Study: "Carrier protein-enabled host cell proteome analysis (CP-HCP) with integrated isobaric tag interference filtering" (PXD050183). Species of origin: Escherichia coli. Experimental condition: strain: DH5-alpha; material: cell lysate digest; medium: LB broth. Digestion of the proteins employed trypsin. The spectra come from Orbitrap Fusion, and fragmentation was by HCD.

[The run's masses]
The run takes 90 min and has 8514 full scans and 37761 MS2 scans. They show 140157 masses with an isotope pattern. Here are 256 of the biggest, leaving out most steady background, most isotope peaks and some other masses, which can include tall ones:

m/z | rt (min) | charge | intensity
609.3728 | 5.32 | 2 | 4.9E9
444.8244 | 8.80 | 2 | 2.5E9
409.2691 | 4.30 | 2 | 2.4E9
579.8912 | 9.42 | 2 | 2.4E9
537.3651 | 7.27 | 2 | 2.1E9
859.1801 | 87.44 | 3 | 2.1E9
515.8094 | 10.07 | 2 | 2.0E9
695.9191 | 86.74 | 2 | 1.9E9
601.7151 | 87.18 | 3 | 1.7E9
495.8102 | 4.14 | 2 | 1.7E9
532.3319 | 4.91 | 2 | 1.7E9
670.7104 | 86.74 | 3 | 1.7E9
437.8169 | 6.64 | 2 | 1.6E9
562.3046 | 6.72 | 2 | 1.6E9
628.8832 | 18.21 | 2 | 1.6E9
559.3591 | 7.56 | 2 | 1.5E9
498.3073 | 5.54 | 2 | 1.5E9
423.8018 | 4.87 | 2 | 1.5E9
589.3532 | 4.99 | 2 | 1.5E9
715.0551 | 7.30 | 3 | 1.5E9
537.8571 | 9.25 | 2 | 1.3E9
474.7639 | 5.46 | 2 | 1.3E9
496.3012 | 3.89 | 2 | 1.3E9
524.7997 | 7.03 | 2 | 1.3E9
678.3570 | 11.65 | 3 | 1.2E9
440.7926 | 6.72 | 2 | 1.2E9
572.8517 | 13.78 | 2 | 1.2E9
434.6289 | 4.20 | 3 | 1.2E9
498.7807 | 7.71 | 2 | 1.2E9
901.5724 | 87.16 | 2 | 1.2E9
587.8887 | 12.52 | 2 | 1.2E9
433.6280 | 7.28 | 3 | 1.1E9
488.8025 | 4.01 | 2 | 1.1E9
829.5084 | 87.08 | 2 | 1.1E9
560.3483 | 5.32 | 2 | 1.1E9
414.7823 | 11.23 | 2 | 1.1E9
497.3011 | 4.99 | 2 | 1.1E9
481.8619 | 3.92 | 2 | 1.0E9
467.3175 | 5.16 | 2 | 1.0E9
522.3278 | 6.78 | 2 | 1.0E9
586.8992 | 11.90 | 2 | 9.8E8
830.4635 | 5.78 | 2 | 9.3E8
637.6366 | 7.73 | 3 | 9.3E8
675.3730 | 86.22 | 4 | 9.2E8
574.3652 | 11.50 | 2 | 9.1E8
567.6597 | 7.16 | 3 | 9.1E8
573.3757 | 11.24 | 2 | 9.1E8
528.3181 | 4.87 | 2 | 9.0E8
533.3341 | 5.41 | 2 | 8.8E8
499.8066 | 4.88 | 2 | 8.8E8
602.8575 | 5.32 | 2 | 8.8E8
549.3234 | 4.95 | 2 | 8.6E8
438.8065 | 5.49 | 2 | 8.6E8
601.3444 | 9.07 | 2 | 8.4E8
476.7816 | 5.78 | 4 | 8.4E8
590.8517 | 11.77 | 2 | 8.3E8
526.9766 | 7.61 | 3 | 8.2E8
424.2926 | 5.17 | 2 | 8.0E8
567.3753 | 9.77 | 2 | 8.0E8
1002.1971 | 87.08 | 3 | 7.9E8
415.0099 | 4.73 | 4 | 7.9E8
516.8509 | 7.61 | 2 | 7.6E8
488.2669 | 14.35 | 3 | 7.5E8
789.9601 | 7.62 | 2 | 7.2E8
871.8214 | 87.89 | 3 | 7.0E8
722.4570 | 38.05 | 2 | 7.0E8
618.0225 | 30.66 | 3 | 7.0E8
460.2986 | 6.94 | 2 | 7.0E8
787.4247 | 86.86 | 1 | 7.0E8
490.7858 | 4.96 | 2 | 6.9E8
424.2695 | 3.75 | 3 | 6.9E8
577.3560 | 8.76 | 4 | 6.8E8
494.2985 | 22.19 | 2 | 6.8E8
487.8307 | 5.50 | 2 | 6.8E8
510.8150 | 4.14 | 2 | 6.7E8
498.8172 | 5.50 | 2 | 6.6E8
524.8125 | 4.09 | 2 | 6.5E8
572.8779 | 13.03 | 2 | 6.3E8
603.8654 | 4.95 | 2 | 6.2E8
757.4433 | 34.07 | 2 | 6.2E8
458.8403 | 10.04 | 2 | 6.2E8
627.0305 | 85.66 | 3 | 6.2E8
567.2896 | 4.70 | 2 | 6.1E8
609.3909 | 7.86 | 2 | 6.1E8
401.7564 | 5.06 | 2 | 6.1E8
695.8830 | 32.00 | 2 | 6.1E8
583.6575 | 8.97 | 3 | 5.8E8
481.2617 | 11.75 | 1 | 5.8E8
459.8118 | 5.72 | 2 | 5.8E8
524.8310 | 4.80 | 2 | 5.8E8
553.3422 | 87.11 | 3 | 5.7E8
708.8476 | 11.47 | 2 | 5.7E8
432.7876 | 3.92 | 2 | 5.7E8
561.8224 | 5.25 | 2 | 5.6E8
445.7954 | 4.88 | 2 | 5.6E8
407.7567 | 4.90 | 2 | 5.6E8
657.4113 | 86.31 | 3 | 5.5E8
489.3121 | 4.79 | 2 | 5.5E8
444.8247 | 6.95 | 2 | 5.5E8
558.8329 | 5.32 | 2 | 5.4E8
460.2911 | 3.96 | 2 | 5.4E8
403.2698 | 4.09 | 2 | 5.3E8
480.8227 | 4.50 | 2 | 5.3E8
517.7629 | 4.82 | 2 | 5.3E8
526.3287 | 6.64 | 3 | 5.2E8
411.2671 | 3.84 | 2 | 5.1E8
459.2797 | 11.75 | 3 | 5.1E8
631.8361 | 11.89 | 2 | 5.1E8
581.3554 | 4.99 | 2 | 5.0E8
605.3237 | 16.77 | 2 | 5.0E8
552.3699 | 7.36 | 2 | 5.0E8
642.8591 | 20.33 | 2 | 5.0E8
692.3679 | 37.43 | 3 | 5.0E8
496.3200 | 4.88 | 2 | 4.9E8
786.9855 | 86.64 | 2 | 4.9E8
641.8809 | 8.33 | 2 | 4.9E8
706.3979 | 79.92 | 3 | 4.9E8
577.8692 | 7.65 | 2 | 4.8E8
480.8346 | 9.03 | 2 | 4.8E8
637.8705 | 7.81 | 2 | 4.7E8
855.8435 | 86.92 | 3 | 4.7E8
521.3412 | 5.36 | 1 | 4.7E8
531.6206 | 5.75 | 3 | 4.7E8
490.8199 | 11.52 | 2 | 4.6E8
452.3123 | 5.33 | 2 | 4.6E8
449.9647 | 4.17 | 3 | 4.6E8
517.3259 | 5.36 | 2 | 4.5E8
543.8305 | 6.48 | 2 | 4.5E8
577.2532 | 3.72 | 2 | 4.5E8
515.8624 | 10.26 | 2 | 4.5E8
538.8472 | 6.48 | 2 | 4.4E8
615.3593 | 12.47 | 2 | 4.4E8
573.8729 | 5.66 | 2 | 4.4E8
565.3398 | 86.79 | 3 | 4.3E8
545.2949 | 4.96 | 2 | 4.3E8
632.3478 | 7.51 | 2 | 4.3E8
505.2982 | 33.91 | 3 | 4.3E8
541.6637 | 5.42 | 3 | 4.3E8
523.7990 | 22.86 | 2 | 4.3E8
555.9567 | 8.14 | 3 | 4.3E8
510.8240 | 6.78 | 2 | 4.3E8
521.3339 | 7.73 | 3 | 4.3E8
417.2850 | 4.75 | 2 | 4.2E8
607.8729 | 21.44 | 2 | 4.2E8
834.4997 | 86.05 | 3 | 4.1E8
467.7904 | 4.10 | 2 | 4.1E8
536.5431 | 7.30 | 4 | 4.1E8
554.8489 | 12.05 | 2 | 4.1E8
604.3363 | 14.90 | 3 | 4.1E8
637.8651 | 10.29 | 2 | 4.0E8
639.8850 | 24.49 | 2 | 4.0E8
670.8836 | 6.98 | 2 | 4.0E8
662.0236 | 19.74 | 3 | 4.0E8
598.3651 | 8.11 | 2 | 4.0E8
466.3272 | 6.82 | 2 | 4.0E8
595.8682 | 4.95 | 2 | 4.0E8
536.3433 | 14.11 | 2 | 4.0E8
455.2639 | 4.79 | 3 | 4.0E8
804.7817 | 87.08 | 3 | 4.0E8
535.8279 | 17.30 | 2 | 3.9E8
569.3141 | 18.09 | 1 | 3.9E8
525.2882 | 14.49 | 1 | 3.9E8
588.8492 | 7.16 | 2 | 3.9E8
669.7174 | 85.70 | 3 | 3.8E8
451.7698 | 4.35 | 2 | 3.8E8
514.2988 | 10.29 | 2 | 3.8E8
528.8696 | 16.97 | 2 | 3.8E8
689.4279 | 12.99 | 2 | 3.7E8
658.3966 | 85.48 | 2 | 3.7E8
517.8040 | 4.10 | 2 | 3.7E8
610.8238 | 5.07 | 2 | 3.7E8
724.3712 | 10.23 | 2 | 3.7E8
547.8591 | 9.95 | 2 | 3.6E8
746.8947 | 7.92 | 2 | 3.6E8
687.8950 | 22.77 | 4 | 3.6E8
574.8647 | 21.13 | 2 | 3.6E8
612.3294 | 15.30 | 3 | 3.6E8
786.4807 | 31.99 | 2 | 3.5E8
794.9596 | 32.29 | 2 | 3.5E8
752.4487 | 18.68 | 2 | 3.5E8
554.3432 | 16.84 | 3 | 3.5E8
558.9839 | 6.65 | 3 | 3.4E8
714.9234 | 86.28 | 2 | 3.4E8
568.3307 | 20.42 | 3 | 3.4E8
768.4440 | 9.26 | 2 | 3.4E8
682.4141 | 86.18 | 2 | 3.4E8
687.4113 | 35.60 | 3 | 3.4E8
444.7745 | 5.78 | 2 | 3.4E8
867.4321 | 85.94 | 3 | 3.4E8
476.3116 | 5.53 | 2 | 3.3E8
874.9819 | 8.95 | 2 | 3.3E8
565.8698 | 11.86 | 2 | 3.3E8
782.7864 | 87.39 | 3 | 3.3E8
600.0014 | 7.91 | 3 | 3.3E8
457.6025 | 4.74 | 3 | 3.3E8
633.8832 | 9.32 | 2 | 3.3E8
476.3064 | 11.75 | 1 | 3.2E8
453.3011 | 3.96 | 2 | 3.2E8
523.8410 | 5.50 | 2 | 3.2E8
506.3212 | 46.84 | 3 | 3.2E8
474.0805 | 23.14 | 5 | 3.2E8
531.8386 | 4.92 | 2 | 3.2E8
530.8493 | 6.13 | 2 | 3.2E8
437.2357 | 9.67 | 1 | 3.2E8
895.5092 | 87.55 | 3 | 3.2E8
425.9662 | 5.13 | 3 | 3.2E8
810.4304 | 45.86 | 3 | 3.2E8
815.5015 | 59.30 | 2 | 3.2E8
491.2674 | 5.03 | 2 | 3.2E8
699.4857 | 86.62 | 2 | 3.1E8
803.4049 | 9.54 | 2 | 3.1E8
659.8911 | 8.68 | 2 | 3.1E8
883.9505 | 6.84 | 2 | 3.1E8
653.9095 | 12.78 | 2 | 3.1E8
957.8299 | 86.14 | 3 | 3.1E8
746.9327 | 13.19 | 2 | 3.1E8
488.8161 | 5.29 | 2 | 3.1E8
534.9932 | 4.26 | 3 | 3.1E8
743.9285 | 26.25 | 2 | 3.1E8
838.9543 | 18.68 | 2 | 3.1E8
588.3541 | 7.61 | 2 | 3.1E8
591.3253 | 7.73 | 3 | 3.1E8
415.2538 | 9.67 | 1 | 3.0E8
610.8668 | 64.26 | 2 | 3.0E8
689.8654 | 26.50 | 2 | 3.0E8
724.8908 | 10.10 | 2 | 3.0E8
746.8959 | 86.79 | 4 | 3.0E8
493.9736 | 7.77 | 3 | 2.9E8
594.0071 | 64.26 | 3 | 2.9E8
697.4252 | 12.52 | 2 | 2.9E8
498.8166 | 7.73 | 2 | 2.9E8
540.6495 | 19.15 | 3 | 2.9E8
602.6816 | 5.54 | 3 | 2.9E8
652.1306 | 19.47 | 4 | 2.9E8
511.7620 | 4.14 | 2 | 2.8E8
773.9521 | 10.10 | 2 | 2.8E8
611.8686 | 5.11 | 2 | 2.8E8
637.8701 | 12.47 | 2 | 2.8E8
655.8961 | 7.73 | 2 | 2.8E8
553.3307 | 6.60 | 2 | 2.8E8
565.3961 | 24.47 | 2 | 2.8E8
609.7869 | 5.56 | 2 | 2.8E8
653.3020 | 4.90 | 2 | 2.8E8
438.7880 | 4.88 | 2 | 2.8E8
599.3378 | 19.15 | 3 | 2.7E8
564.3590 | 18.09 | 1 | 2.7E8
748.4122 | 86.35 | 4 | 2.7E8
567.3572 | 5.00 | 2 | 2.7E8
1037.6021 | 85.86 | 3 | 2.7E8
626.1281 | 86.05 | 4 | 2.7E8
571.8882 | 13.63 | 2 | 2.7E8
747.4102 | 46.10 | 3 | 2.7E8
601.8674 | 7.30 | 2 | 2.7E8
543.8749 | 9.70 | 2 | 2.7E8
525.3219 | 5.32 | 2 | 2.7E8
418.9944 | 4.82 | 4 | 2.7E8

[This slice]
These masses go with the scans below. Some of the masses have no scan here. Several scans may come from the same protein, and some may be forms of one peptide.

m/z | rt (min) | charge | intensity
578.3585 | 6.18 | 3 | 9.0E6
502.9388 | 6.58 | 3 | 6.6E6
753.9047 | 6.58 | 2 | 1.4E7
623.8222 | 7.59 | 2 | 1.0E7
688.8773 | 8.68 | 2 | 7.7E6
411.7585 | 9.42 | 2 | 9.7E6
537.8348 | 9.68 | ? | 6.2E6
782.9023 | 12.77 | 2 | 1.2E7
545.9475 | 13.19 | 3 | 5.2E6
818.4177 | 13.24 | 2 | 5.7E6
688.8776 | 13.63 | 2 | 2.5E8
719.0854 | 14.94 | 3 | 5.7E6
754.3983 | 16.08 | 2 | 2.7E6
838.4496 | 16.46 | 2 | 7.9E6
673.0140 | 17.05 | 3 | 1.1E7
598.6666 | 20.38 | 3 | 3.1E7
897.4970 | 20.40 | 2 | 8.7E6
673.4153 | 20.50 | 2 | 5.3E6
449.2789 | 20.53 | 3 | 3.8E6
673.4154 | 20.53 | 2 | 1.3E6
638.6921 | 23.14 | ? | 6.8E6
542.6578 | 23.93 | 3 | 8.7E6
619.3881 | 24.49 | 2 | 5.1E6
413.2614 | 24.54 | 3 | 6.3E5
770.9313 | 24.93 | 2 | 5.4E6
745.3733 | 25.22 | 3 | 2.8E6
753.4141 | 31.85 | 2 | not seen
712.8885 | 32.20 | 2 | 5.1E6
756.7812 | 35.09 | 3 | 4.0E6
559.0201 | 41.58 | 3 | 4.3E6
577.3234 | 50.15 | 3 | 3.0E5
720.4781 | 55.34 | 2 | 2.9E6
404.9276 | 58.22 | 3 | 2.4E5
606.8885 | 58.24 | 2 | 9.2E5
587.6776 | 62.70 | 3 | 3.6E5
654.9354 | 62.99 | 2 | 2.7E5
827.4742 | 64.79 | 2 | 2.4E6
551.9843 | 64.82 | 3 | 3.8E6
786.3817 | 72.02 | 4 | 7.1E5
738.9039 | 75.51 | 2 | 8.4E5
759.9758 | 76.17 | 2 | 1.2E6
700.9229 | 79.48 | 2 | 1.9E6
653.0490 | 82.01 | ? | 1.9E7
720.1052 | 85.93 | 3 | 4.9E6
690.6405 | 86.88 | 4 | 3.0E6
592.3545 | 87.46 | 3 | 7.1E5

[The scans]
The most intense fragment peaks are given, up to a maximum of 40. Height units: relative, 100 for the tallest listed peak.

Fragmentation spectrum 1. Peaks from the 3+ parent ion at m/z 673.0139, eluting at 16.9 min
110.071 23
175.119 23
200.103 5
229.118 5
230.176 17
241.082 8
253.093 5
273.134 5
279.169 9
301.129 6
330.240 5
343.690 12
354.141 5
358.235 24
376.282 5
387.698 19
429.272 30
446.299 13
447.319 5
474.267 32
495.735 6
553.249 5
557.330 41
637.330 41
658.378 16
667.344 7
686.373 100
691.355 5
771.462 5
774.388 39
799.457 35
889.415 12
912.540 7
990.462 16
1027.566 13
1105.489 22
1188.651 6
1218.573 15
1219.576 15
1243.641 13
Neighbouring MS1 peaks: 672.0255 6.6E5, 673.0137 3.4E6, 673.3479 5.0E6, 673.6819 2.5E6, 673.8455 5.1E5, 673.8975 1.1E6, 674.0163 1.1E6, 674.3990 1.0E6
Match: [+229.1629]-QAQEILDTDHYGLER - 0.99
Assignments: [(175.119, "y1"), (474.267, "y4"), (637.330, "y5"), (774.388, "y6"), (387.698, "y6^2"), (889.415, "y7"), (990.462, "y8"), (495.735, "y8^2"), (1105.489, "y9"), (553.249, "y9^2"), (1218.573, "y10"), (686.373, "b4"), (799.457, "b5"), (912.540, "b6"), (1027.566, "b7"), (1243.641, "b9"), (200.103, "int. AQ"), (229.118, "int. LD"), (253.093, "int. DH"), (273.134, "int. HY-28"), (301.129, "int. HY"), (354.141, "int. TDH"), (110.071, "imm. H"), (1219.576, "y10 isotope")]

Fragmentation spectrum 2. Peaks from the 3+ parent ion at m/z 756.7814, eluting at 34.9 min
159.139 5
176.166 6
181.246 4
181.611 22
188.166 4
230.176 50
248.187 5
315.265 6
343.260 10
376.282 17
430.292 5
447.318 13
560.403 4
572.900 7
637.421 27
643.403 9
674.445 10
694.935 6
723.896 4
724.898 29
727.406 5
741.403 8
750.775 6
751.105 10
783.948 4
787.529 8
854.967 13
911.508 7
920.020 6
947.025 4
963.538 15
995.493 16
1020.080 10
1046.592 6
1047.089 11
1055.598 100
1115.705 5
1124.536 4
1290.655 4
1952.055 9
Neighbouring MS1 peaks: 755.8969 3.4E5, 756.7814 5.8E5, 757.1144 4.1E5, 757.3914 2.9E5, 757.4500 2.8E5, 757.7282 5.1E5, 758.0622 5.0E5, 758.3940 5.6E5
Match: [+229.1629]-LSGYTEDEK[+229.1629]LNIAK[+229.1629] - 0.99
Assignments: [(376.282, "y1"), (447.318, "y2"), (560.403, "y3"), (674.445, "y4"), (787.529, "y5"), (572.900, "y6^2"), (637.421, "y7^2"), (694.935, "y8^2"), (920.020, "y12^2"), (963.538, "y13^2"), (343.260, "b1"), (430.292, "b2"), (995.493, "b7"), (1124.536, "b8"), (741.403, "b9^2"), (854.967, "b11^2"), (911.508, "b12^2"), (947.025, "b13^2"), (315.265, "a1"), (750.775, "p-18^3"), (751.105, "p-17^3")]

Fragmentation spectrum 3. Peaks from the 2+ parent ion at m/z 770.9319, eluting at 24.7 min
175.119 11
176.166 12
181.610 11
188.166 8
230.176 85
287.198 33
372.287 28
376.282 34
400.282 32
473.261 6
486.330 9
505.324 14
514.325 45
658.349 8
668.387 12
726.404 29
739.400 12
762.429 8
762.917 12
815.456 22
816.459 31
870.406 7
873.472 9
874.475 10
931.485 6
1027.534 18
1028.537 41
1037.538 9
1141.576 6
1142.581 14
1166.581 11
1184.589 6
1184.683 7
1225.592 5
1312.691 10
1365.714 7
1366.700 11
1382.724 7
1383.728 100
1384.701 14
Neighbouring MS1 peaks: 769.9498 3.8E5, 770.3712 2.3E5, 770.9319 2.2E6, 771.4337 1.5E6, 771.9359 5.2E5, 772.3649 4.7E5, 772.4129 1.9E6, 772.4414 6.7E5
Match: [+229.1629]-GINPDFYEK[+229.1629] - 0.99
Assignments: [(376.282, "y1"), (505.324, "y2"), (668.387, "y3"), (815.456, "y4"), (1027.534, "y6"), (1141.576, "y7"), (287.198, "b1"), (400.282, "b2"), (514.325, "b3"), (726.404, "b5"), (873.472, "b6"), (372.287, "a2"), (486.330, "a3"), (762.429, "p-17^2")]

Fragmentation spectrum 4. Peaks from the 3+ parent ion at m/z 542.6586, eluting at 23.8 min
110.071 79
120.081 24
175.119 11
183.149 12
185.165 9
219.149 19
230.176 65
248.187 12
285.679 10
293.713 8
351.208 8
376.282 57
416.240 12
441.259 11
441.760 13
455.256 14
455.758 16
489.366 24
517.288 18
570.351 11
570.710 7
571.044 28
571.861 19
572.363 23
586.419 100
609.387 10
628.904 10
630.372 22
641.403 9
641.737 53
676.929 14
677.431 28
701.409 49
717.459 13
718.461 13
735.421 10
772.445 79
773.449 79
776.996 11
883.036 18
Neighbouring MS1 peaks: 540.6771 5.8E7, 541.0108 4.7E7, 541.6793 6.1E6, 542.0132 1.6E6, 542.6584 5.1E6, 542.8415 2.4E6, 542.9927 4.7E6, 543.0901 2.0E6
Match: [+229.1629]-ADTIAAHMPLK[+229.1629] - 0.99
Assignments: [(376.282, "y1"), (489.366, "y2"), (586.419, "y3"), (293.713, "y3^2"), (717.459, "y4"), (416.240, "b2"), (517.288, "b3"), (630.372, "b4"), (701.409, "b5"), (772.445, "b6"), (455.256, "b7^2"), (110.071, "imm. H"), (455.758, "b7^2 isotope"), (773.449, "b6 isotope")]

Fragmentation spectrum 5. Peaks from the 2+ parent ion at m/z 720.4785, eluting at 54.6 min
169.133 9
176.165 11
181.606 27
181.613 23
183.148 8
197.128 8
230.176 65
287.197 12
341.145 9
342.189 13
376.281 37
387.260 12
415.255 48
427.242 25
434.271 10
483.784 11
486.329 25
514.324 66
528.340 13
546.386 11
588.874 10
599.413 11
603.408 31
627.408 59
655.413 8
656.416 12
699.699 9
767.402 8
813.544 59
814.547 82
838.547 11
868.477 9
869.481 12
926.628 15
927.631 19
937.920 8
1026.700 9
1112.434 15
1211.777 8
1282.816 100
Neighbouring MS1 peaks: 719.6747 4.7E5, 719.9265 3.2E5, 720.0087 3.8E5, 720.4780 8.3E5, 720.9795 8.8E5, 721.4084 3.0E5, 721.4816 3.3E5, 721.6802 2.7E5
Match: [+229.1629]-GQVLPIGGLK[+229.1629] - 0.99
Assignments: [(376.281, "y1"), (546.386, "y3"), (603.408, "y4"), (813.544, "y6"), (926.628, "y7"), (287.197, "b1"), (415.255, "b2"), (514.324, "b3"), (627.408, "b4"), (387.260, "a2"), (486.329, "a3"), (599.413, "a4")]

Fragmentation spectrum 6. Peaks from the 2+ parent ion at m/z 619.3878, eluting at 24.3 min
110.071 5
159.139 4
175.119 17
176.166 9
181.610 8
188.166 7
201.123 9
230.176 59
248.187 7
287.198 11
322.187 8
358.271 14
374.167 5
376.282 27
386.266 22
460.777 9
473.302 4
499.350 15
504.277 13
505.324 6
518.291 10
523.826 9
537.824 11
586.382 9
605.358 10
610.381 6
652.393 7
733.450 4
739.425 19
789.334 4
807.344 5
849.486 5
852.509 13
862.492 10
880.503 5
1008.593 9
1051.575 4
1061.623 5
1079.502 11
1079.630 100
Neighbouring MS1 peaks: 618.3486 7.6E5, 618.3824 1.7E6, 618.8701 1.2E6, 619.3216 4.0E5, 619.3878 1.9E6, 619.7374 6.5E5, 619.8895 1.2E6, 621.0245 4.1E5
Match: [+229.1629]-GVISFEK[+229.1629] - 0.95
Assignments: [(376.282, "y1"), (505.324, "y2"), (652.393, "y3"), (739.425, "y4"), (852.509, "y5"), (287.198, "b1"), (386.266, "b2"), (499.350, "b3"), (586.382, "b4"), (733.450, "b5"), (862.492, "b6"), (358.271, "a2"), (610.381, "p-18^2")]

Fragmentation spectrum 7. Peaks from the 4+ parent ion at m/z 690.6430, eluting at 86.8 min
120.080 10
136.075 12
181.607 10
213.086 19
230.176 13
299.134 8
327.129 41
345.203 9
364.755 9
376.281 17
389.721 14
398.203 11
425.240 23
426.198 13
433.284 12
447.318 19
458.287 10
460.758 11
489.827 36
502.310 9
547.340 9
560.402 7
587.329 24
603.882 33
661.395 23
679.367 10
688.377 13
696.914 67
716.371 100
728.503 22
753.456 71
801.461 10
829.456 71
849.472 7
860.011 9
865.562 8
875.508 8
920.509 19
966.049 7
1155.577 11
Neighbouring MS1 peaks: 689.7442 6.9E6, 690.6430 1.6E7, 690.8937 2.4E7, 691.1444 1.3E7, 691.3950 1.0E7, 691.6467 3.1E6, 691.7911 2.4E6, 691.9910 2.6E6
Match: [+229.1629]-DLEEIPDNVIADLDIHPVK[+229.1629]R - 0.99
Assignments: [(728.503, "y4"), (364.755, "y4^2"), (865.562, "y5"), (433.284, "y5^2"), (489.827, "y6^2"), (547.340, "y7^2"), (603.882, "y8^2"), (661.395, "y9^2"), (696.914, "y10^2"), (753.456, "y11^2"), (860.011, "y13^2"), (966.049, "y15^2"), (345.203, "b1"), (458.287, "b2"), (587.329, "b3"), (716.371, "b4"), (829.456, "b5"), (1155.577, "b8"), (688.377, "a4"), (801.461, "a5"), (213.086, "int. PD"), (327.129, "int. PDN"), (426.198, "int. PDNV")]

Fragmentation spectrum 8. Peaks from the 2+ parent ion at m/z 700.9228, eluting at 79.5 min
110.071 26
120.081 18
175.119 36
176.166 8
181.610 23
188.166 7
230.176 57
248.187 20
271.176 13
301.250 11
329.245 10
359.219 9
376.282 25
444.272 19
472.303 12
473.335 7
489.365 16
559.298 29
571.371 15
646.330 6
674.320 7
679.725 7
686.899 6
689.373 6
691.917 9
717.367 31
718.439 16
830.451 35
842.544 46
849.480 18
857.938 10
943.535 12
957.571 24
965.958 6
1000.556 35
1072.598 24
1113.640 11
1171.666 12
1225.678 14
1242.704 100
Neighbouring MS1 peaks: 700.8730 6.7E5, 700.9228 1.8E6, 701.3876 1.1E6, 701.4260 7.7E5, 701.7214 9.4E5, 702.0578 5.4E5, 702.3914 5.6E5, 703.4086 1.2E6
Match: [+229.1629]-VDDSAIIGIIR - 0.99
Assignments: [(175.119, "y1"), (842.544, "y8"), (957.571, "y9"), (1072.598, "y10"), (329.245, "b1"), (444.272, "b2"), (559.298, "b3"), (646.330, "b4"), (717.367, "b5"), (830.451, "b6"), (943.535, "b7"), (1000.556, "b8"), (1113.640, "b9"), (271.176, "y2-17"), (301.250, "a1"), (689.373, "a5"), (691.917, "p-18^2")]

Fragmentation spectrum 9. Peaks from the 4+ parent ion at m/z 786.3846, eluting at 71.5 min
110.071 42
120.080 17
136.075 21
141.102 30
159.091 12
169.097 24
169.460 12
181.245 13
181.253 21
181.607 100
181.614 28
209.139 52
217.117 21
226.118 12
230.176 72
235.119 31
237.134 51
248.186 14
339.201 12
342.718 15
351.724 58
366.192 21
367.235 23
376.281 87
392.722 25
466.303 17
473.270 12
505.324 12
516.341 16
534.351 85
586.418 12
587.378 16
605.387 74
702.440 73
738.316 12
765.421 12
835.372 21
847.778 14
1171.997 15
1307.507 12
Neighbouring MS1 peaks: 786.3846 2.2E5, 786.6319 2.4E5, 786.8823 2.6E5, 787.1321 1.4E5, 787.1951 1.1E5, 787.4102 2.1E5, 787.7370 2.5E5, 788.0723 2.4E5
Match: HVFNGMGYDGDNISPHLAWDDVPAGTK[+229.1629] - 0.60
Assignments: [(376.281, "y1"), (534.351, "y3"), (605.387, "y4"), (702.440, "y5"), (351.724, "y5^2"), (237.134, "b2"), (1307.507, "b12"), (516.341, "y3-18"), (587.378, "y4-18"), (342.718, "y5-18^2"), (366.192, "b3-18"), (209.139, "a2"), (141.102, "int. PA-28"), (169.097, "int. PA"), (226.118, "int. PAG"), (235.119, "int. PH"), (110.071, "imm. H"), (120.080, "imm. F"), (136.075, "imm. Y"), (159.091, "imm. W")]

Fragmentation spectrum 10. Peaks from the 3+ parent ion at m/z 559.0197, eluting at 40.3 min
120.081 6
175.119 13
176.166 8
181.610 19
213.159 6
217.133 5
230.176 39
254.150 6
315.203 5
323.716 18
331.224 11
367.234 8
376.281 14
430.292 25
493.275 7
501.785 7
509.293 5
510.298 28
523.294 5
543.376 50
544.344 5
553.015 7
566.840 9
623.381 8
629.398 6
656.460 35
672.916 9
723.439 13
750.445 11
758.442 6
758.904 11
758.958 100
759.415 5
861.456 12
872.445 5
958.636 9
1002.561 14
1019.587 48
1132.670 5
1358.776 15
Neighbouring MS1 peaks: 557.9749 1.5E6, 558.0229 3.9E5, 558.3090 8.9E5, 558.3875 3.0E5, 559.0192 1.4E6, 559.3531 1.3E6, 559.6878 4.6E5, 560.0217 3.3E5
Match: [+229.1629]-TVLIPFENK[+229.1629]R - 0.99
Assignments: [(175.119, "y1"), (323.716, "y3^2"), (1019.587, "y6"), (510.298, "y6^2"), (1132.670, "y7"), (566.840, "y7^2"), (623.381, "y8^2"), (672.916, "y9^2"), (331.224, "b1"), (430.292, "b2"), (543.376, "b3"), (656.460, "b4"), (629.398, "y3-17"), (315.203, "y3-17^2"), (758.442, "y4-17"), (1002.561, "y6-17"), (501.785, "y6-17^2"), (553.015, "p-18^3"), (213.159, "int. VL"), (120.081, "imm. F")]

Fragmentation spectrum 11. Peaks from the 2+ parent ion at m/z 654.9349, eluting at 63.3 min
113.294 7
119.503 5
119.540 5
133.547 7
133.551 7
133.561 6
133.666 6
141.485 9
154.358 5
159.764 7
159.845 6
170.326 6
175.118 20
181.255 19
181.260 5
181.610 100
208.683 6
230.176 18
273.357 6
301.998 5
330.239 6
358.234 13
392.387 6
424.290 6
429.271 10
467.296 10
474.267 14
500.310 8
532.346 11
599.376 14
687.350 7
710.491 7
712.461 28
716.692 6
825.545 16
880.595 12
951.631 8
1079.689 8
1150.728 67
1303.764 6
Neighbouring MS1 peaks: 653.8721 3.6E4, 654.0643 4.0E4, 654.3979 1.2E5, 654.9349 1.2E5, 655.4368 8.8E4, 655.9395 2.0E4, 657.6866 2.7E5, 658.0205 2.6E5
Match: [+229.1629]-QAAVLIPIVR - 0.99
Assignments: [(175.118, "y1"), (710.491, "y6"), (880.595, "y8"), (951.631, "y9"), (358.234, "b1"), (429.271, "b2"), (500.310, "b3"), (599.376, "b4"), (712.461, "b5"), (825.545, "b6"), (467.296, "y4-17"), (330.239, "a1")]

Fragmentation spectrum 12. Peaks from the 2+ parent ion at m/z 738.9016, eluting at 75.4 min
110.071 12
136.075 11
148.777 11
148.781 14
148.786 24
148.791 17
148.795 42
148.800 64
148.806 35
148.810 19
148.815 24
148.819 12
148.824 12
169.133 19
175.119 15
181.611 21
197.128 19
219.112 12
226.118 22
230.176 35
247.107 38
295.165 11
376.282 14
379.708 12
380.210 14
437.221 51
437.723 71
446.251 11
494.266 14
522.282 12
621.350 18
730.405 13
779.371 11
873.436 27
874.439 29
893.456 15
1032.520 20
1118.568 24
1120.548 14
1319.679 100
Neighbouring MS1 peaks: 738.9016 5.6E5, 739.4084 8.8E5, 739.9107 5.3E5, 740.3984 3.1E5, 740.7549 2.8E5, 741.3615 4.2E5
Match: [+229.1629]-EYVHDIPVYL - 0.98
Assignments: [(295.165, "y2"), (1118.568, "y9"), (522.282, "b2"), (621.350, "b3"), (873.436, "b5"), (437.221, "b5^2"), (730.405, "p-17^2"), (110.071, "imm. H"), (136.075, "imm. Y"), (874.439, "b5 isotope")]

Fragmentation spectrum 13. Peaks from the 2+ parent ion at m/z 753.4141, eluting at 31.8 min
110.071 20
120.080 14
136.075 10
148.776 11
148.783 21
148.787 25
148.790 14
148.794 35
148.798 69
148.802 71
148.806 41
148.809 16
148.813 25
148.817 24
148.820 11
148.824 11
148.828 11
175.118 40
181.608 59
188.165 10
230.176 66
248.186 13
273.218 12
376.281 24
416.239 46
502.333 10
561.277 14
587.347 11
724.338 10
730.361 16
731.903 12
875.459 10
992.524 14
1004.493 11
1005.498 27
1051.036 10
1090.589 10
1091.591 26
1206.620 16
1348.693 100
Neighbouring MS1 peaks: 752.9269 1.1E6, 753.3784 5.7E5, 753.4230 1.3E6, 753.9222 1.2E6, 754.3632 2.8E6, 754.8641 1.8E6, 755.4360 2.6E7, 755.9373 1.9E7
Match: [+229.1629]-ADVAMTGEITLR - 0.90
Assignments: [(175.118, "y1"), (502.333, "y4"), (1090.589, "y10"), (416.239, "b2"), (875.459, "b7"), (1004.493, "b8")]

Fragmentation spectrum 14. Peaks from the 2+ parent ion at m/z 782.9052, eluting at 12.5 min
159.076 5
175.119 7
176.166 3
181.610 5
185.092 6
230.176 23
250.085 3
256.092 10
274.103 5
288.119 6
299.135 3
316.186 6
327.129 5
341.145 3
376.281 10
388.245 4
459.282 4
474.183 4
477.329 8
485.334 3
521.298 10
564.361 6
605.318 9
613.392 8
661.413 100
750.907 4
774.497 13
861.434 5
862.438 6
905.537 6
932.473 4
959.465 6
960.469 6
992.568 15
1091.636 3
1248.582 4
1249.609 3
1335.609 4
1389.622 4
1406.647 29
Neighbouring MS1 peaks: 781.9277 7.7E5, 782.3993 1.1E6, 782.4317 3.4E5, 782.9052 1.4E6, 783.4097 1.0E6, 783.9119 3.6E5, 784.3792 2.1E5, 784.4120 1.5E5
Match: ADSAEVSMIPSTK[+229.1629] - 0.90
Assignments: [(376.281, "y1"), (477.329, "y2"), (564.361, "y3"), (661.413, "y4"), (774.497, "y5"), (905.537, "y6"), (992.568, "y7"), (1091.636, "y8"), (274.103, "b3"), (474.183, "b5"), (256.092, "b3-18"), (327.129, "b4-18"), (159.076, "a2"), (185.092, "int. PS"), (288.119, "int. SAE")]

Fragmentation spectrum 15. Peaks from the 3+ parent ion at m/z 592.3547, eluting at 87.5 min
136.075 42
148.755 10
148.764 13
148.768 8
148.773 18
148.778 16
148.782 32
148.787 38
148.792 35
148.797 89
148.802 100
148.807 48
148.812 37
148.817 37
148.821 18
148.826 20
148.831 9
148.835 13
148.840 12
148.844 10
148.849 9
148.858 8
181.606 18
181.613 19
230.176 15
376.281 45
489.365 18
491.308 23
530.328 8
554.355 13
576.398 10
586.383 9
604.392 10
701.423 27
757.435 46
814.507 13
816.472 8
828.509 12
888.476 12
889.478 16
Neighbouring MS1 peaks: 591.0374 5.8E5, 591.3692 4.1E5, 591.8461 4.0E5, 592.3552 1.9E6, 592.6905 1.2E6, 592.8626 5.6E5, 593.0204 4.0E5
Match: [+229.1629]-NPLFLLDEIDK[+229.1629] - 0.90
Assignments: [(376.281, "y1"), (491.308, "y2"), (604.392, "y3"), (554.355, "b3"), (701.423, "b4"), (814.507, "b5"), (586.383, "y3-18")]

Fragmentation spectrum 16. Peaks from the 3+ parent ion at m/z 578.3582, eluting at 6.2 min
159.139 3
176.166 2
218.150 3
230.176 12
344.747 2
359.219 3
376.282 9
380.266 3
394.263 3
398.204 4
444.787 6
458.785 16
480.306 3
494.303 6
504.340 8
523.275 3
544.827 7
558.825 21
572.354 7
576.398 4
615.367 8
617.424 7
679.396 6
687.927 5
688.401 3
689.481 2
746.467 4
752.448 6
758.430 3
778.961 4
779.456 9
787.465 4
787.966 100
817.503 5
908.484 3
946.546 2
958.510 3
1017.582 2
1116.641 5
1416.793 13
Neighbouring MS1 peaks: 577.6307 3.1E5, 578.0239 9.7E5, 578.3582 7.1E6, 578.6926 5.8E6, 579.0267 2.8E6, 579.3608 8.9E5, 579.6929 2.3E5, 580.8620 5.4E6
Match: [+229.1629]-EK[+229.1629]AEAELQK[+229.1629] - 0.99
Assignments: [(376.282, "y1"), (504.340, "y2"), (617.424, "y3"), (746.467, "y4"), (817.503, "y5"), (946.546, "y6"), (1017.582, "y7"), (687.927, "y8^2"), (359.219, "b1"), (394.263, "b3^2"), (458.785, "b4^2"), (494.303, "b5^2"), (1116.641, "b6"), (558.825, "b6^2"), (615.367, "b7^2"), (679.396, "b8^2"), (572.354, "p-18^3")]

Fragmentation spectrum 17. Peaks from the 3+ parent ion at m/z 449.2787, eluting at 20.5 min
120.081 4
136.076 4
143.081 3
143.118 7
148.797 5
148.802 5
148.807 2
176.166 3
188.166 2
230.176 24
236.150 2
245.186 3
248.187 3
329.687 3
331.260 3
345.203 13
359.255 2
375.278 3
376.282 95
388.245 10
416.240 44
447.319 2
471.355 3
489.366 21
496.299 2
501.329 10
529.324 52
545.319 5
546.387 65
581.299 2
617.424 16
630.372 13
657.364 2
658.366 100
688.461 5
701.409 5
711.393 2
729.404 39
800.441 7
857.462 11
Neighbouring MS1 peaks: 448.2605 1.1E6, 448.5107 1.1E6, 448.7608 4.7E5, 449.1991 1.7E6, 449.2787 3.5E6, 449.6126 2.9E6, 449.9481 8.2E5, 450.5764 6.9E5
Match: [+229.1629]-DALEAAGLK[+229.1629] - 0.99
Assignments: [(376.282, "y1"), (489.366, "y2"), (245.186, "y2^2"), (546.387, "y3"), (617.424, "y4"), (688.461, "y5"), (345.203, "b1"), (416.240, "b2"), (529.324, "b3"), (658.366, "b4"), (729.404, "b5"), (800.441, "b6"), (857.462, "b7"), (359.255, "y1-17"), (471.355, "y2-18"), (711.393, "b5-18"), (388.245, "a2"), (501.329, "a3"), (630.372, "a4"), (701.409, "a5"), (143.081, "int. AA")]

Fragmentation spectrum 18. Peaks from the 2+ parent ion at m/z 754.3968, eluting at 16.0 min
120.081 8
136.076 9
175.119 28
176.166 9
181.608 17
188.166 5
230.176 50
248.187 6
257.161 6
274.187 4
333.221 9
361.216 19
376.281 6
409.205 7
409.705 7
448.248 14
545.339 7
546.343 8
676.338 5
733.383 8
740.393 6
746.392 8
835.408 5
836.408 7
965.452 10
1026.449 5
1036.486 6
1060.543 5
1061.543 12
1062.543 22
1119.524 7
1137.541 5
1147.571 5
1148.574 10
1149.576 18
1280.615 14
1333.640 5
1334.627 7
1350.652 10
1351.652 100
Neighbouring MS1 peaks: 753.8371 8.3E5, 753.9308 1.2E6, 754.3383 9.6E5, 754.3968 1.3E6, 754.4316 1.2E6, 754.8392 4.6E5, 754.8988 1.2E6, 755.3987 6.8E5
Match: [+229.1629]-MSPMSAEATVVR - 0.99
Assignments: [(175.119, "y1"), (274.187, "y2"), (545.339, "y5"), (1060.543, "y10"), (1147.571, "y11"), (448.248, "b2"), (676.338, "b4"), (257.161, "y2-17")]

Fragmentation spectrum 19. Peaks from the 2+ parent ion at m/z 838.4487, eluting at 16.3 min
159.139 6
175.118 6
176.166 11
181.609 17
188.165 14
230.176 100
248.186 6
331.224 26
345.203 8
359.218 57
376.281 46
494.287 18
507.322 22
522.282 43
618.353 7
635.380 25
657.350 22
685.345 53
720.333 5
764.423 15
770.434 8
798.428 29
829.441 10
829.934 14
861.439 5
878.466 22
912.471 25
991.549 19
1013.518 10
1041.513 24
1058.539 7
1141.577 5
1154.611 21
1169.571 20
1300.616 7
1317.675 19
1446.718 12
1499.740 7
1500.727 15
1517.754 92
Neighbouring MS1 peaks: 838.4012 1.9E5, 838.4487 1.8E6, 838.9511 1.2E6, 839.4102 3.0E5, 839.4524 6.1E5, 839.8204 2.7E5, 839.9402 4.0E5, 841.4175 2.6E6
Match: [+229.1629]-EYYLNEQMK[+229.1629] - 0.99
Assignments: [(376.281, "y1"), (507.322, "y2"), (635.380, "y3"), (764.423, "y4"), (878.466, "y5"), (991.549, "y6"), (1154.611, "y7"), (1317.675, "y8"), (359.218, "b1"), (522.282, "b2"), (685.345, "b3"), (798.428, "b4"), (912.471, "b5"), (1041.513, "b6"), (1169.571, "b7"), (1300.616, "b8"), (618.353, "y3-17"), (861.439, "y5-17"), (331.224, "a1"), (494.287, "a2"), (657.350, "a3"), (770.434, "a4"), (1013.518, "a6"), (1141.577, "a7"), (829.441, "p-18^2"), (829.934, "p-17^2")]

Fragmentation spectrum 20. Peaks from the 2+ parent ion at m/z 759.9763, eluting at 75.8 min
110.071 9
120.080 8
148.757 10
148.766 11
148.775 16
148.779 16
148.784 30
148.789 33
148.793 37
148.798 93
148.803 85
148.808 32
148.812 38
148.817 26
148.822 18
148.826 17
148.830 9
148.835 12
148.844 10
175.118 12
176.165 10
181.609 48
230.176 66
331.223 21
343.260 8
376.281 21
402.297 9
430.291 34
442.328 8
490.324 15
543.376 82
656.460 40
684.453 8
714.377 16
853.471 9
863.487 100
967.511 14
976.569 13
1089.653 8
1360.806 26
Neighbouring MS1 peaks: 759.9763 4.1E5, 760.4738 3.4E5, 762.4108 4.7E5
Against scan 10, the neutral mass is about 156.10 Da lighter. The peaks in common include that scan's b1, b2, b3 and b4. Shifted by that mass: that scan's y6 to 863.487 (y5 here), y7 to 976.569 (y6 here).
Match: [+229.1629]-TVLIPFENK[+229.1629] - 0.99
Assignments: [(376.281, "y1"), (490.324, "y2"), (863.487, "y5"), (976.569, "y6"), (1089.653, "y7"), (331.223, "b1"), (430.291, "b2"), (543.376, "b3"), (656.460, "b4"), (402.297, "a2"), (120.080, "imm. F")]

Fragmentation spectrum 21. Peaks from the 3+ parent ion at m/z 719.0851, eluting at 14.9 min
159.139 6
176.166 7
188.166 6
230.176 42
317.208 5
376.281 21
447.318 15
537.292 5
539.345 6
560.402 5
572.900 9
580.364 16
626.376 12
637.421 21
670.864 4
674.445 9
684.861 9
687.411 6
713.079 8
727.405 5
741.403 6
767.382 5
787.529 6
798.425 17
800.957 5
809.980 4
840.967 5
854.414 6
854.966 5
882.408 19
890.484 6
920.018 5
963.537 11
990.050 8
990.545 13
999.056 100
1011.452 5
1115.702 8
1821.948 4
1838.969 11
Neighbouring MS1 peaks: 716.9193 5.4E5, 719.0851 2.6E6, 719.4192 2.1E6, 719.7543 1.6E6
Against scan 2, this peptide measures about 113.09 Da lighter. The peaks in common include scan 2's y1, y2, y3, y4, y5, y6^2, y7^2 and y12^2. Shifted by that mass, divided by the ion's charge: that scan's b2 to 317.208 (b1 here), b7 to 882.408 (b6 here), b8 to 1011.452 (b7 here), b9^2 to 684.861 (b8^2 here), b11^2 to 798.425 (b10^2 here).
Match: [+229.1629]-SGYTEDEK[+229.1629]LNIAK[+229.1629] - 0.99
Assignments: [(376.281, "y1"), (447.318, "y2"), (560.402, "y3"), (674.445, "y4"), (787.529, "y5"), (572.900, "y6^2"), (637.421, "y7^2"), (809.980, "y10^2"), (920.018, "y12^2"), (317.208, "b1"), (537.292, "b3"), (767.382, "b5"), (882.408, "b6"), (1011.452, "b7"), (684.861, "b8^2"), (741.403, "b9^2"), (798.425, "b10^2"), (854.966, "b11^2"), (890.484, "b12^2"), (854.414, "a6"), (713.079, "p-18^3")]

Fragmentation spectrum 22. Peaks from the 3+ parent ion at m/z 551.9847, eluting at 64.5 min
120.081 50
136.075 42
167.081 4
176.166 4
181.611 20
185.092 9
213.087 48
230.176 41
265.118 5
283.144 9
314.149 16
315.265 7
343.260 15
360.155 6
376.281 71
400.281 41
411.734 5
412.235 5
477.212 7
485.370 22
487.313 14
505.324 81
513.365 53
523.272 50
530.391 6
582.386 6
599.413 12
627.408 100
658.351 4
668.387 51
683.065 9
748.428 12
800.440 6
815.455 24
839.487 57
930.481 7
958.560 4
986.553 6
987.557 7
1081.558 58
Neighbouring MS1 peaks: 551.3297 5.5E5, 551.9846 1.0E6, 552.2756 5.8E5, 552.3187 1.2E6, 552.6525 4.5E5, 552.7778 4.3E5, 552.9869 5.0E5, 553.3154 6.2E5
Relative to scan 3, the neutral mass is about 113.08 Da heavier. Recurring here: that scan's y1, y2, y3 and y4. Shifted by that mass: scan 3's b1 to 400.281 (b2 here), b2 to 513.365 (b3 here), b3 to 627.408 (b4 here), b5 to 839.487 (b6 here), b6 to 986.553 (b7 here).
Match: [+229.1629]-LGINPDFYEK[+229.1629] - 0.99
Assignments: [(376.281, "y1"), (505.324, "y2"), (668.387, "y3"), (815.455, "y4"), (930.481, "y5"), (343.260, "b1"), (400.281, "b2"), (513.365, "b3"), (627.408, "b4"), (839.487, "b6"), (986.553, "b7"), (487.313, "y2-18"), (315.265, "a1"), (485.370, "a3"), (599.413, "a4"), (958.560, "a7"), (185.092, "int. PD-28"), (213.087, "int. PD"), (120.081, "imm. F"), (136.075, "imm. Y"), (987.557, "b7 isotope")]

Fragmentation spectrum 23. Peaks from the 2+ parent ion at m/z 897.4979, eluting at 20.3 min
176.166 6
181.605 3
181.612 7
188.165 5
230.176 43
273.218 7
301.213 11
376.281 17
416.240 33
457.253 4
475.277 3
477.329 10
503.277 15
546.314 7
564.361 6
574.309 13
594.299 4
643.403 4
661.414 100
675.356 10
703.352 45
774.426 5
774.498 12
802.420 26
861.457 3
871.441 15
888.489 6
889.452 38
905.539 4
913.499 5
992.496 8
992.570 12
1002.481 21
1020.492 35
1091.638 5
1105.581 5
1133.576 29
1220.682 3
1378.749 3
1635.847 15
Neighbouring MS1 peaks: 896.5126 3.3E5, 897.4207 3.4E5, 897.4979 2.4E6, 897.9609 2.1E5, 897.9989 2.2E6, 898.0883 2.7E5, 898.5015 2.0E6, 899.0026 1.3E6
Relative to scan 14, the neutral mass is about 229.19 Da heavier. The peaks in common include that scan's y1, y2, y3, y4, y5, y6, y7 and y8. Shifted by that mass: that scan's b3 to 503.277, b5 to 703.352.
Match: [+229.1629]-ADSAEVSMIPSTK[+229.1629] - 0.99
Assignments: [(376.281, "y1"), (477.329, "y2"), (564.361, "y3"), (661.414, "y4"), (774.498, "y5"), (905.539, "y6"), (992.570, "y7"), (1091.638, "y8"), (546.314, "y8^2"), (1220.682, "y9"), (1378.749, "y11"), (301.213, "b1"), (416.240, "b2"), (503.277, "b3"), (574.309, "b4"), (703.352, "b5"), (802.420, "b6"), (889.452, "b7"), (1020.492, "b8"), (1133.576, "b9"), (643.403, "y4-18"), (871.441, "b7-18"), (1002.481, "b8-18"), (273.218, "a1"), (475.277, "a3"), (675.356, "a5"), (774.426, "a6"), (861.457, "a7"), (992.496, "a8"), (1105.581, "a9"), (888.489, "p-18^2")]

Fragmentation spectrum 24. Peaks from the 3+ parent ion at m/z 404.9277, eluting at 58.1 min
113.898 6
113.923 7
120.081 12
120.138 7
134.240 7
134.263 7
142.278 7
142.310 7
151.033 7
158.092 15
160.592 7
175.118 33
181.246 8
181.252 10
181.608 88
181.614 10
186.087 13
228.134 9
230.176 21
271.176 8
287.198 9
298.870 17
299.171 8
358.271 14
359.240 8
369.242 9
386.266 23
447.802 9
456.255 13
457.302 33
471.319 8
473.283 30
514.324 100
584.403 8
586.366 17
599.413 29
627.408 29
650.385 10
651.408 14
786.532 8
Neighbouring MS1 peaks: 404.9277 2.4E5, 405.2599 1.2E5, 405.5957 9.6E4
Match: [+229.1629]-GVAGLINAIR - 0.99
Assignments: [(175.118, "y1"), (359.240, "y3"), (473.283, "y4"), (586.366, "y5"), (386.266, "b2"), (457.302, "b3"), (514.324, "b4"), (627.408, "b5"), (158.092, "y1-17"), (271.176, "y2-17"), (456.255, "y4-17"), (358.271, "a2"), (599.413, "a5"), (186.087, "int. NA"), (228.134, "int. IN"), (299.171, "int. INA")]

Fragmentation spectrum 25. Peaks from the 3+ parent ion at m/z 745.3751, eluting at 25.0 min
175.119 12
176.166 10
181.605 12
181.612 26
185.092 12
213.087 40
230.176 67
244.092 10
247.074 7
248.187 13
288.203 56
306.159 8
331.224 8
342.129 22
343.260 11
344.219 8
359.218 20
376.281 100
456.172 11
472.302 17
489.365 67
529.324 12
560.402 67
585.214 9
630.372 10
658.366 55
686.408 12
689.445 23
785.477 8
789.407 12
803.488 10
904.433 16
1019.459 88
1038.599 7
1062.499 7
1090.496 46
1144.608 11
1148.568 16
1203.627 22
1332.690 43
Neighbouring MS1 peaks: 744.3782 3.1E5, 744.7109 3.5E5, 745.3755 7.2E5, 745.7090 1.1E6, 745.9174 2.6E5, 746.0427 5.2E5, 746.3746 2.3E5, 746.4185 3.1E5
Match: [+229.1629]-ELGEMDDAPDENEALK[+229.1629] - 0.99
Assignments: [(376.281, "y1"), (489.365, "y2"), (560.402, "y3"), (689.445, "y4"), (803.488, "y5"), (1144.608, "y8"), (359.218, "b1"), (472.302, "b2"), (529.324, "b3"), (658.366, "b4"), (789.407, "b5"), (904.433, "b6"), (1019.459, "b7"), (1090.496, "b8"), (785.477, "y5-18"), (331.224, "a1"), (630.372, "a4"), (1062.499, "a8"), (185.092, "int. PD-28"), (213.087, "int. PD"), (244.092, "int. EN"), (247.074, "int. MD"), (342.129, "int. PDE")]

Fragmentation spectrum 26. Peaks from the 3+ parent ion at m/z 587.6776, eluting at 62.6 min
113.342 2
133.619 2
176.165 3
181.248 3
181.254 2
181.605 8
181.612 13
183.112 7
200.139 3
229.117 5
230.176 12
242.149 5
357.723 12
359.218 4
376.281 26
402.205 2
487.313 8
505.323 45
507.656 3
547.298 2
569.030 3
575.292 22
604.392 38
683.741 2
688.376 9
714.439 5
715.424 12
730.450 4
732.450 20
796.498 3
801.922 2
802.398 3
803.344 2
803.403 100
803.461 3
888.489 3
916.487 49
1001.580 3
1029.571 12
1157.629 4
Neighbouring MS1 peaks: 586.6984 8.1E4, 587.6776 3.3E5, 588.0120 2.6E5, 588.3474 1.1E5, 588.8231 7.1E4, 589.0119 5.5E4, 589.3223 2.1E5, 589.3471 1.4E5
Match: [+229.1629]-ESEIDLLQVEK[+229.1629] - 0.99
Assignments: [(376.281, "y1"), (505.323, "y2"), (604.392, "y3"), (732.450, "y4"), (359.218, "b1"), (575.292, "b3"), (688.376, "b4"), (803.403, "b5"), (916.487, "b6"), (1029.571, "b7"), (1157.629, "b8"), (487.313, "y2-18"), (714.439, "y4-18"), (715.424, "y4-17"), (357.723, "y4-18^2"), (547.298, "a3"), (888.489, "a6"), (1001.580, "a7")]

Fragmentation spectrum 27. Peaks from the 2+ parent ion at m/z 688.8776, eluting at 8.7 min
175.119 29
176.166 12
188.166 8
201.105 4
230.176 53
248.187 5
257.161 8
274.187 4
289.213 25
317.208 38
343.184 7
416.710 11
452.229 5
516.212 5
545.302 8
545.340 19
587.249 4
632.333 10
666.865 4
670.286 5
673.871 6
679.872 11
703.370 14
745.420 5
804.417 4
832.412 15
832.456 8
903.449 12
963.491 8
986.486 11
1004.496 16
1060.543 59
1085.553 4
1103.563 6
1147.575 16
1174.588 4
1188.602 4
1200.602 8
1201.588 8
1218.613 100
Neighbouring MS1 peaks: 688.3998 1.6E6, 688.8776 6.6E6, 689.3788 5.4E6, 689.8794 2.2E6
Compared with scan 18, this peptide measures about 131.04 Da lighter. Shared peaks include that scan's y1, y2, y5 and y10. Moved by the same mass: that scan's b2 to 317.208 (b1 here), b4 to 545.302 (b3 here).
Match: [+229.1629]-SPMSAEATVVR - 0.99
Assignments: [(175.119, "y1"), (274.187, "y2"), (545.340, "y5"), (745.420, "y7"), (832.456, "y8"), (963.491, "y9"), (1060.543, "y10"), (317.208, "b1"), (545.302, "b3"), (632.333, "b4"), (703.370, "b5"), (832.412, "b6"), (903.449, "b7"), (1004.496, "b8"), (1103.563, "b9"), (257.161, "y2-17"), (986.486, "b8-18"), (1085.553, "b9-18"), (804.417, "a6"), (679.872, "p-18^2"), (516.212, "int. PMSAE"), (587.249, "int. PMSAEA")]

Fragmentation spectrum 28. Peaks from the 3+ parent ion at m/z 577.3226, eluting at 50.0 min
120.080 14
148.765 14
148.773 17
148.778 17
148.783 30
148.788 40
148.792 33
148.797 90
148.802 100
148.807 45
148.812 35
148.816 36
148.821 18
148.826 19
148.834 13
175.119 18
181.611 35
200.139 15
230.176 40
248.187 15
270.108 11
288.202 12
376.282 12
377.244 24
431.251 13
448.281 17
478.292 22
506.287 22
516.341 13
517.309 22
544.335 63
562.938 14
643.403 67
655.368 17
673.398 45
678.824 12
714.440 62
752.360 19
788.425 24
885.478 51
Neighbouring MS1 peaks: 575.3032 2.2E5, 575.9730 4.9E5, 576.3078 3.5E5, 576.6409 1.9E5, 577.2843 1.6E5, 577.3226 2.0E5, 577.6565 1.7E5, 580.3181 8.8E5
Match: [+229.1629]-GSGLVAMPDGVLQTR - 0.99
Assignments: [(175.119, "y1"), (517.309, "y4"), (673.398, "y6"), (788.425, "y7"), (885.478, "y8"), (643.403, "b5"), (714.440, "b6"), (270.108, "int. PDG")]

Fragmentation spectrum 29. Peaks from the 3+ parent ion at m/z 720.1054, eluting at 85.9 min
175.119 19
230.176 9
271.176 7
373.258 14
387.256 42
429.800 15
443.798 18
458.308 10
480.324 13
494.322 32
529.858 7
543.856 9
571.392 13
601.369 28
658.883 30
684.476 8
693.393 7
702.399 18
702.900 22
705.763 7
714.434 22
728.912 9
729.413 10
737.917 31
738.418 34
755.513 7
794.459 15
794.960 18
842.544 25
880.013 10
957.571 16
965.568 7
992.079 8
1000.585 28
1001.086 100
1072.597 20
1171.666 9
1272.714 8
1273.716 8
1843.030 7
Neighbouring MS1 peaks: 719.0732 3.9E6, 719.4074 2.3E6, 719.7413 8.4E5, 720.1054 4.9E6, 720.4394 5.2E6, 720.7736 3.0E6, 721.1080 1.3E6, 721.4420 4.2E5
Compared with scan 8, the neutral mass is about 757.46 Da heavier. The peaks in common include scan 8's y1, y8, y9 and y10.
Match: [+229.1629]-K[+229.1629]GELTVDDSAIIGIIR - 0.99
Assignments: [(175.119, "y1"), (458.308, "y4"), (571.392, "y5"), (684.476, "y6"), (755.513, "y7"), (842.544, "y8"), (957.571, "y9"), (1072.597, "y10"), (1171.666, "y11"), (1272.714, "y12"), (693.393, "y13^2"), (387.256, "b3^2"), (443.798, "b4^2"), (494.322, "b5^2"), (543.856, "b6^2"), (601.369, "b7^2"), (658.883, "b8^2"), (702.399, "b9^2"), (737.917, "b10^2"), (794.459, "b11^2"), (271.176, "y2-17"), (728.912, "b10-18^2"), (714.434, "p-17^3"), (702.900, "b9^2 isotope"), (729.413, "b10-18^2 isotope"), (738.418, "b10^2 isotope"), (794.960, "b11^2 isotope"), (1273.716, "y12 isotope")]

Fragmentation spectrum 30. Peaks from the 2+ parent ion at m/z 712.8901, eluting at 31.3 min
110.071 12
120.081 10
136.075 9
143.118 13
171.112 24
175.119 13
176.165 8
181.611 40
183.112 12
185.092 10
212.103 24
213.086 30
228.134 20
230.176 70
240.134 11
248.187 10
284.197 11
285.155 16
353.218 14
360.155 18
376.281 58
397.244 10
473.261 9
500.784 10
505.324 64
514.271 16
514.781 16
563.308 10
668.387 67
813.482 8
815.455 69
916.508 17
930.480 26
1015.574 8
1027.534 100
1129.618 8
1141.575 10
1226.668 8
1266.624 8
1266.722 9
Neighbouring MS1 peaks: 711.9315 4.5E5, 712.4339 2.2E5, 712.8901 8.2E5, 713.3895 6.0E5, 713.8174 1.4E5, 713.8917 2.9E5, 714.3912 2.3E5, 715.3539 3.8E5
Compared with scan 22, the neutral mass is about 229.17 Da lighter. Shared peaks include scan 22's y1, y2, y3, y4 and y5. Shifted by that mass: that scan's b2 to 171.112, b3 to 284.197.
Match: LGINPDFYEK[+229.1629] - 0.99
Assignments: [(376.281, "y1"), (505.324, "y2"), (668.387, "y3"), (815.455, "y4"), (930.480, "y5"), (1027.534, "y6"), (514.271, "y6^2"), (1141.575, "y7"), (171.112, "b2"), (284.197, "b3"), (143.118, "a2"), (185.092, "int. PD-28"), (212.103, "int. NP"), (213.086, "int. PD"), (228.134, "int. IN"), (285.155, "int. GIN"), (360.155, "int. PDF"), (120.081, "imm. F"), (136.075, "imm. Y")]

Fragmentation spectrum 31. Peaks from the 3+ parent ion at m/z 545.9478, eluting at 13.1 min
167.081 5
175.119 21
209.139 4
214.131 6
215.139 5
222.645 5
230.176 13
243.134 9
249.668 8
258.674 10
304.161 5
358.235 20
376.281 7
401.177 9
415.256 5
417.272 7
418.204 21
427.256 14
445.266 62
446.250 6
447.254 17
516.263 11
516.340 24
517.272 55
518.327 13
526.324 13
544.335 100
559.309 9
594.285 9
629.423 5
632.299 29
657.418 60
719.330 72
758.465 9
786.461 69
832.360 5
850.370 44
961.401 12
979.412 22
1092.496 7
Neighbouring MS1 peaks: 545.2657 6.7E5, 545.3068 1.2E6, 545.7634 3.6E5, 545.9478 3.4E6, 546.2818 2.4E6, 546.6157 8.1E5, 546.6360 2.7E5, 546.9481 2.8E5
Match: [+229.1629]-QSVLEMSDVNER - 0.99
Assignments: [(175.119, "y1"), (304.161, "y2"), (418.204, "y3"), (517.272, "y4"), (632.299, "y5"), (719.330, "y6"), (850.370, "y7"), (979.412, "y8"), (1092.496, "y9"), (657.418, "b4"), (786.461, "b5"), (401.177, "y3-17"), (832.360, "y7-18"), (961.401, "y8-18"), (215.139, "int. LE-28"), (243.134, "int. LE")]

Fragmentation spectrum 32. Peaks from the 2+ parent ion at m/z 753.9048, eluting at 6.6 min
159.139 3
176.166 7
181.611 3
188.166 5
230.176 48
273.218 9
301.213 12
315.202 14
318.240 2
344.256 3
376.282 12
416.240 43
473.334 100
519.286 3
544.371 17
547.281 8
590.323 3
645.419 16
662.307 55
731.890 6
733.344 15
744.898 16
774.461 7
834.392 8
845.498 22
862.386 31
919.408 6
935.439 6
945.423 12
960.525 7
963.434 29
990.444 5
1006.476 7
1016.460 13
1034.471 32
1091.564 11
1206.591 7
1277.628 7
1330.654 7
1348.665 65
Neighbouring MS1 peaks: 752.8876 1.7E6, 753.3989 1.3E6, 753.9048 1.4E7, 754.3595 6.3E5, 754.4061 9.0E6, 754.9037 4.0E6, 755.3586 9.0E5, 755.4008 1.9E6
Match: [+229.1629]-ADMDAETAPK[+229.1629] - 0.99
Assignments: [(376.282, "y1"), (473.334, "y2"), (544.371, "y3"), (645.419, "y4"), (774.461, "y5"), (845.498, "y6"), (960.525, "y7"), (1091.564, "y8"), (1206.591, "y9"), (301.213, "b1"), (416.240, "b2"), (547.281, "b3"), (662.307, "b4"), (733.344, "b5"), (862.386, "b6"), (963.434, "b7"), (1034.471, "b8"), (945.423, "b7-18"), (1016.460, "b8-18"), (273.218, "a1"), (519.286, "a3"), (834.392, "a6"), (935.439, "a7"), (1006.476, "a8"), (744.898, "p-18^2")]

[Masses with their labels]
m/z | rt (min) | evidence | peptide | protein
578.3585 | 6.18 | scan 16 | [+229.1629]-EK[+229.1629]AEAELQK[+229.1629] | lon
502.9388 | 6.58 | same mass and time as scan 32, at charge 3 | [+229.1629]-ADMDAETAPK[+229.1629] | yebC
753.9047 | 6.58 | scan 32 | [+229.1629]-ADMDAETAPK[+229.1629] | yebC
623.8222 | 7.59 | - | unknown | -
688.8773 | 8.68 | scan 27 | [+229.1629]-SPMSAEATVVR | lon
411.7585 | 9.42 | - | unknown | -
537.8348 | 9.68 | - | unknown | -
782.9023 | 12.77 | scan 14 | ADSAEVSMIPSTK[+229.1629] | yebC
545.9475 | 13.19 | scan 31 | [+229.1629]-QSVLEMSDVNER | lon
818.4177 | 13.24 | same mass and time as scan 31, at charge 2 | [+229.1629]-QSVLEMSDVNER | lon
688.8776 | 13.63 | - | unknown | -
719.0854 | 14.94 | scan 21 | [+229.1629]-SGYTEDEK[+229.1629]LNIAK[+229.1629] | lon
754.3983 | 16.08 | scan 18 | [+229.1629]-MSPMSAEATVVR | lon
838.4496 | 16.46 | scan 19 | [+229.1629]-EYYLNEQMK[+229.1629] | lon
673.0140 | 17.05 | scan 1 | [+229.1629]-QAQEILDTDHYGLER | lon
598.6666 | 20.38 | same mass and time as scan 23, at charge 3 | [+229.1629]-ADSAEVSMIPSTK[+229.1629] | yebC
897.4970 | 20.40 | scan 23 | [+229.1629]-ADSAEVSMIPSTK[+229.1629] | yebC
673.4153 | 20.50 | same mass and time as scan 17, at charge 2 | [+229.1629]-DALEAAGLK[+229.1629] | yebC
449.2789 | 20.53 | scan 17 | [+229.1629]-DALEAAGLK[+229.1629] | yebC
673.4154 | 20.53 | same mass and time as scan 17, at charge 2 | [+229.1629]-DALEAAGLK[+229.1629] | yebC
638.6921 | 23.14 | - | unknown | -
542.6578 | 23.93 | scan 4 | [+229.1629]-ADTIAAHMPLK[+229.1629] | lon
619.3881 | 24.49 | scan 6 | [+229.1629]-GVISFEK[+229.1629] | yebC
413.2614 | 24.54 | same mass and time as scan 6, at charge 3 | [+229.1629]-GVISFEK[+229.1629] | yebC
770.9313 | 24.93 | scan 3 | [+229.1629]-GINPDFYEK[+229.1629] | lon
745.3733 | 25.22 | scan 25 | [+229.1629]-ELGEMDDAPDENEALK[+229.1629] | lon
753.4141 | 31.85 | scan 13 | [+229.1629]-ADVAMTGEITLR | lon
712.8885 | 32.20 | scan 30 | LGINPDFYEK[+229.1629] | lon
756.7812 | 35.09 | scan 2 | [+229.1629]-LSGYTEDEK[+229.1629]LNIAK[+229.1629] | lon
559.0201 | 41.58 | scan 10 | [+229.1629]-TVLIPFENK[+229.1629]R | lon
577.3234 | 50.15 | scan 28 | [+229.1629]-GSGLVAMPDGVLQTR | ybhB
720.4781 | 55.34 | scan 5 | [+229.1629]-GQVLPIGGLK[+229.1629] | lon
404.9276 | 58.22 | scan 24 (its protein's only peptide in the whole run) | [+229.1629]-GVAGLINAIR | malY (rests on one peptide)
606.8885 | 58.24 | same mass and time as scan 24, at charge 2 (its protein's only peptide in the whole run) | [+229.1629]-GVAGLINAIR | malY (rests on one peptide)
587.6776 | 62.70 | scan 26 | [+229.1629]-ESEIDLLQVEK[+229.1629] | lon
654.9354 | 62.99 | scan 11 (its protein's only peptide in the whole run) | [+229.1629]-QAAVLIPIVR | nudL (rests on one peptide)
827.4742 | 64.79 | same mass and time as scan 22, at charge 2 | [+229.1629]-LGINPDFYEK[+229.1629] | lon
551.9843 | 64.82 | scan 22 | [+229.1629]-LGINPDFYEK[+229.1629] | lon
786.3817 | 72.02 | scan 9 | HVFNGMGYDGDNISPHLAWDDVPAGTK[+229.1629] (uncertain) | ybhB, if the peptide is right
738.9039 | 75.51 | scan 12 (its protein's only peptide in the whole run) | [+229.1629]-EYVHDIPVYL | glk (rests on one peptide)
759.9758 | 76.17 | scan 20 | [+229.1629]-TVLIPFENK[+229.1629] | lon
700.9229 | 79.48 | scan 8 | [+229.1629]-VDDSAIIGIIR | lon
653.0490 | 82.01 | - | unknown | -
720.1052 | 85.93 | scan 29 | [+229.1629]-K[+229.1629]GELTVDDSAIIGIIR | lon
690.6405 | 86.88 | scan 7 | [+229.1629]-DLEEIPDNVIADLDIHPVK[+229.1629]R | lon
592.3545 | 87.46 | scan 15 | [+229.1629]-NPLFLLDEIDK[+229.1629] | lon

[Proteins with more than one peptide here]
- Scans 1, 2, 3, 4, 5, 7, 8, 10, 13, 15, 16, 18, 19, 20, 21, 22, 25, 26, 27, 29, 30 and 31: 21 peptides of Lon protease (lon, P0A9M0). These scans cover residues 166-176, 181-192, 201-211, 227-235, 240-255, 269-277, 281-292, 315-329, 417-427, 490-503, 518-533, 652-661, 699-720 and 733-762 of its 784 residues.
- Scans 6, 14, 17, 23 and 32: 4 peptides of Probable transcriptional regulatory protein YebC (yebC, P67176). These scans cover residues 138-144 and 184-215 of its 246 residues.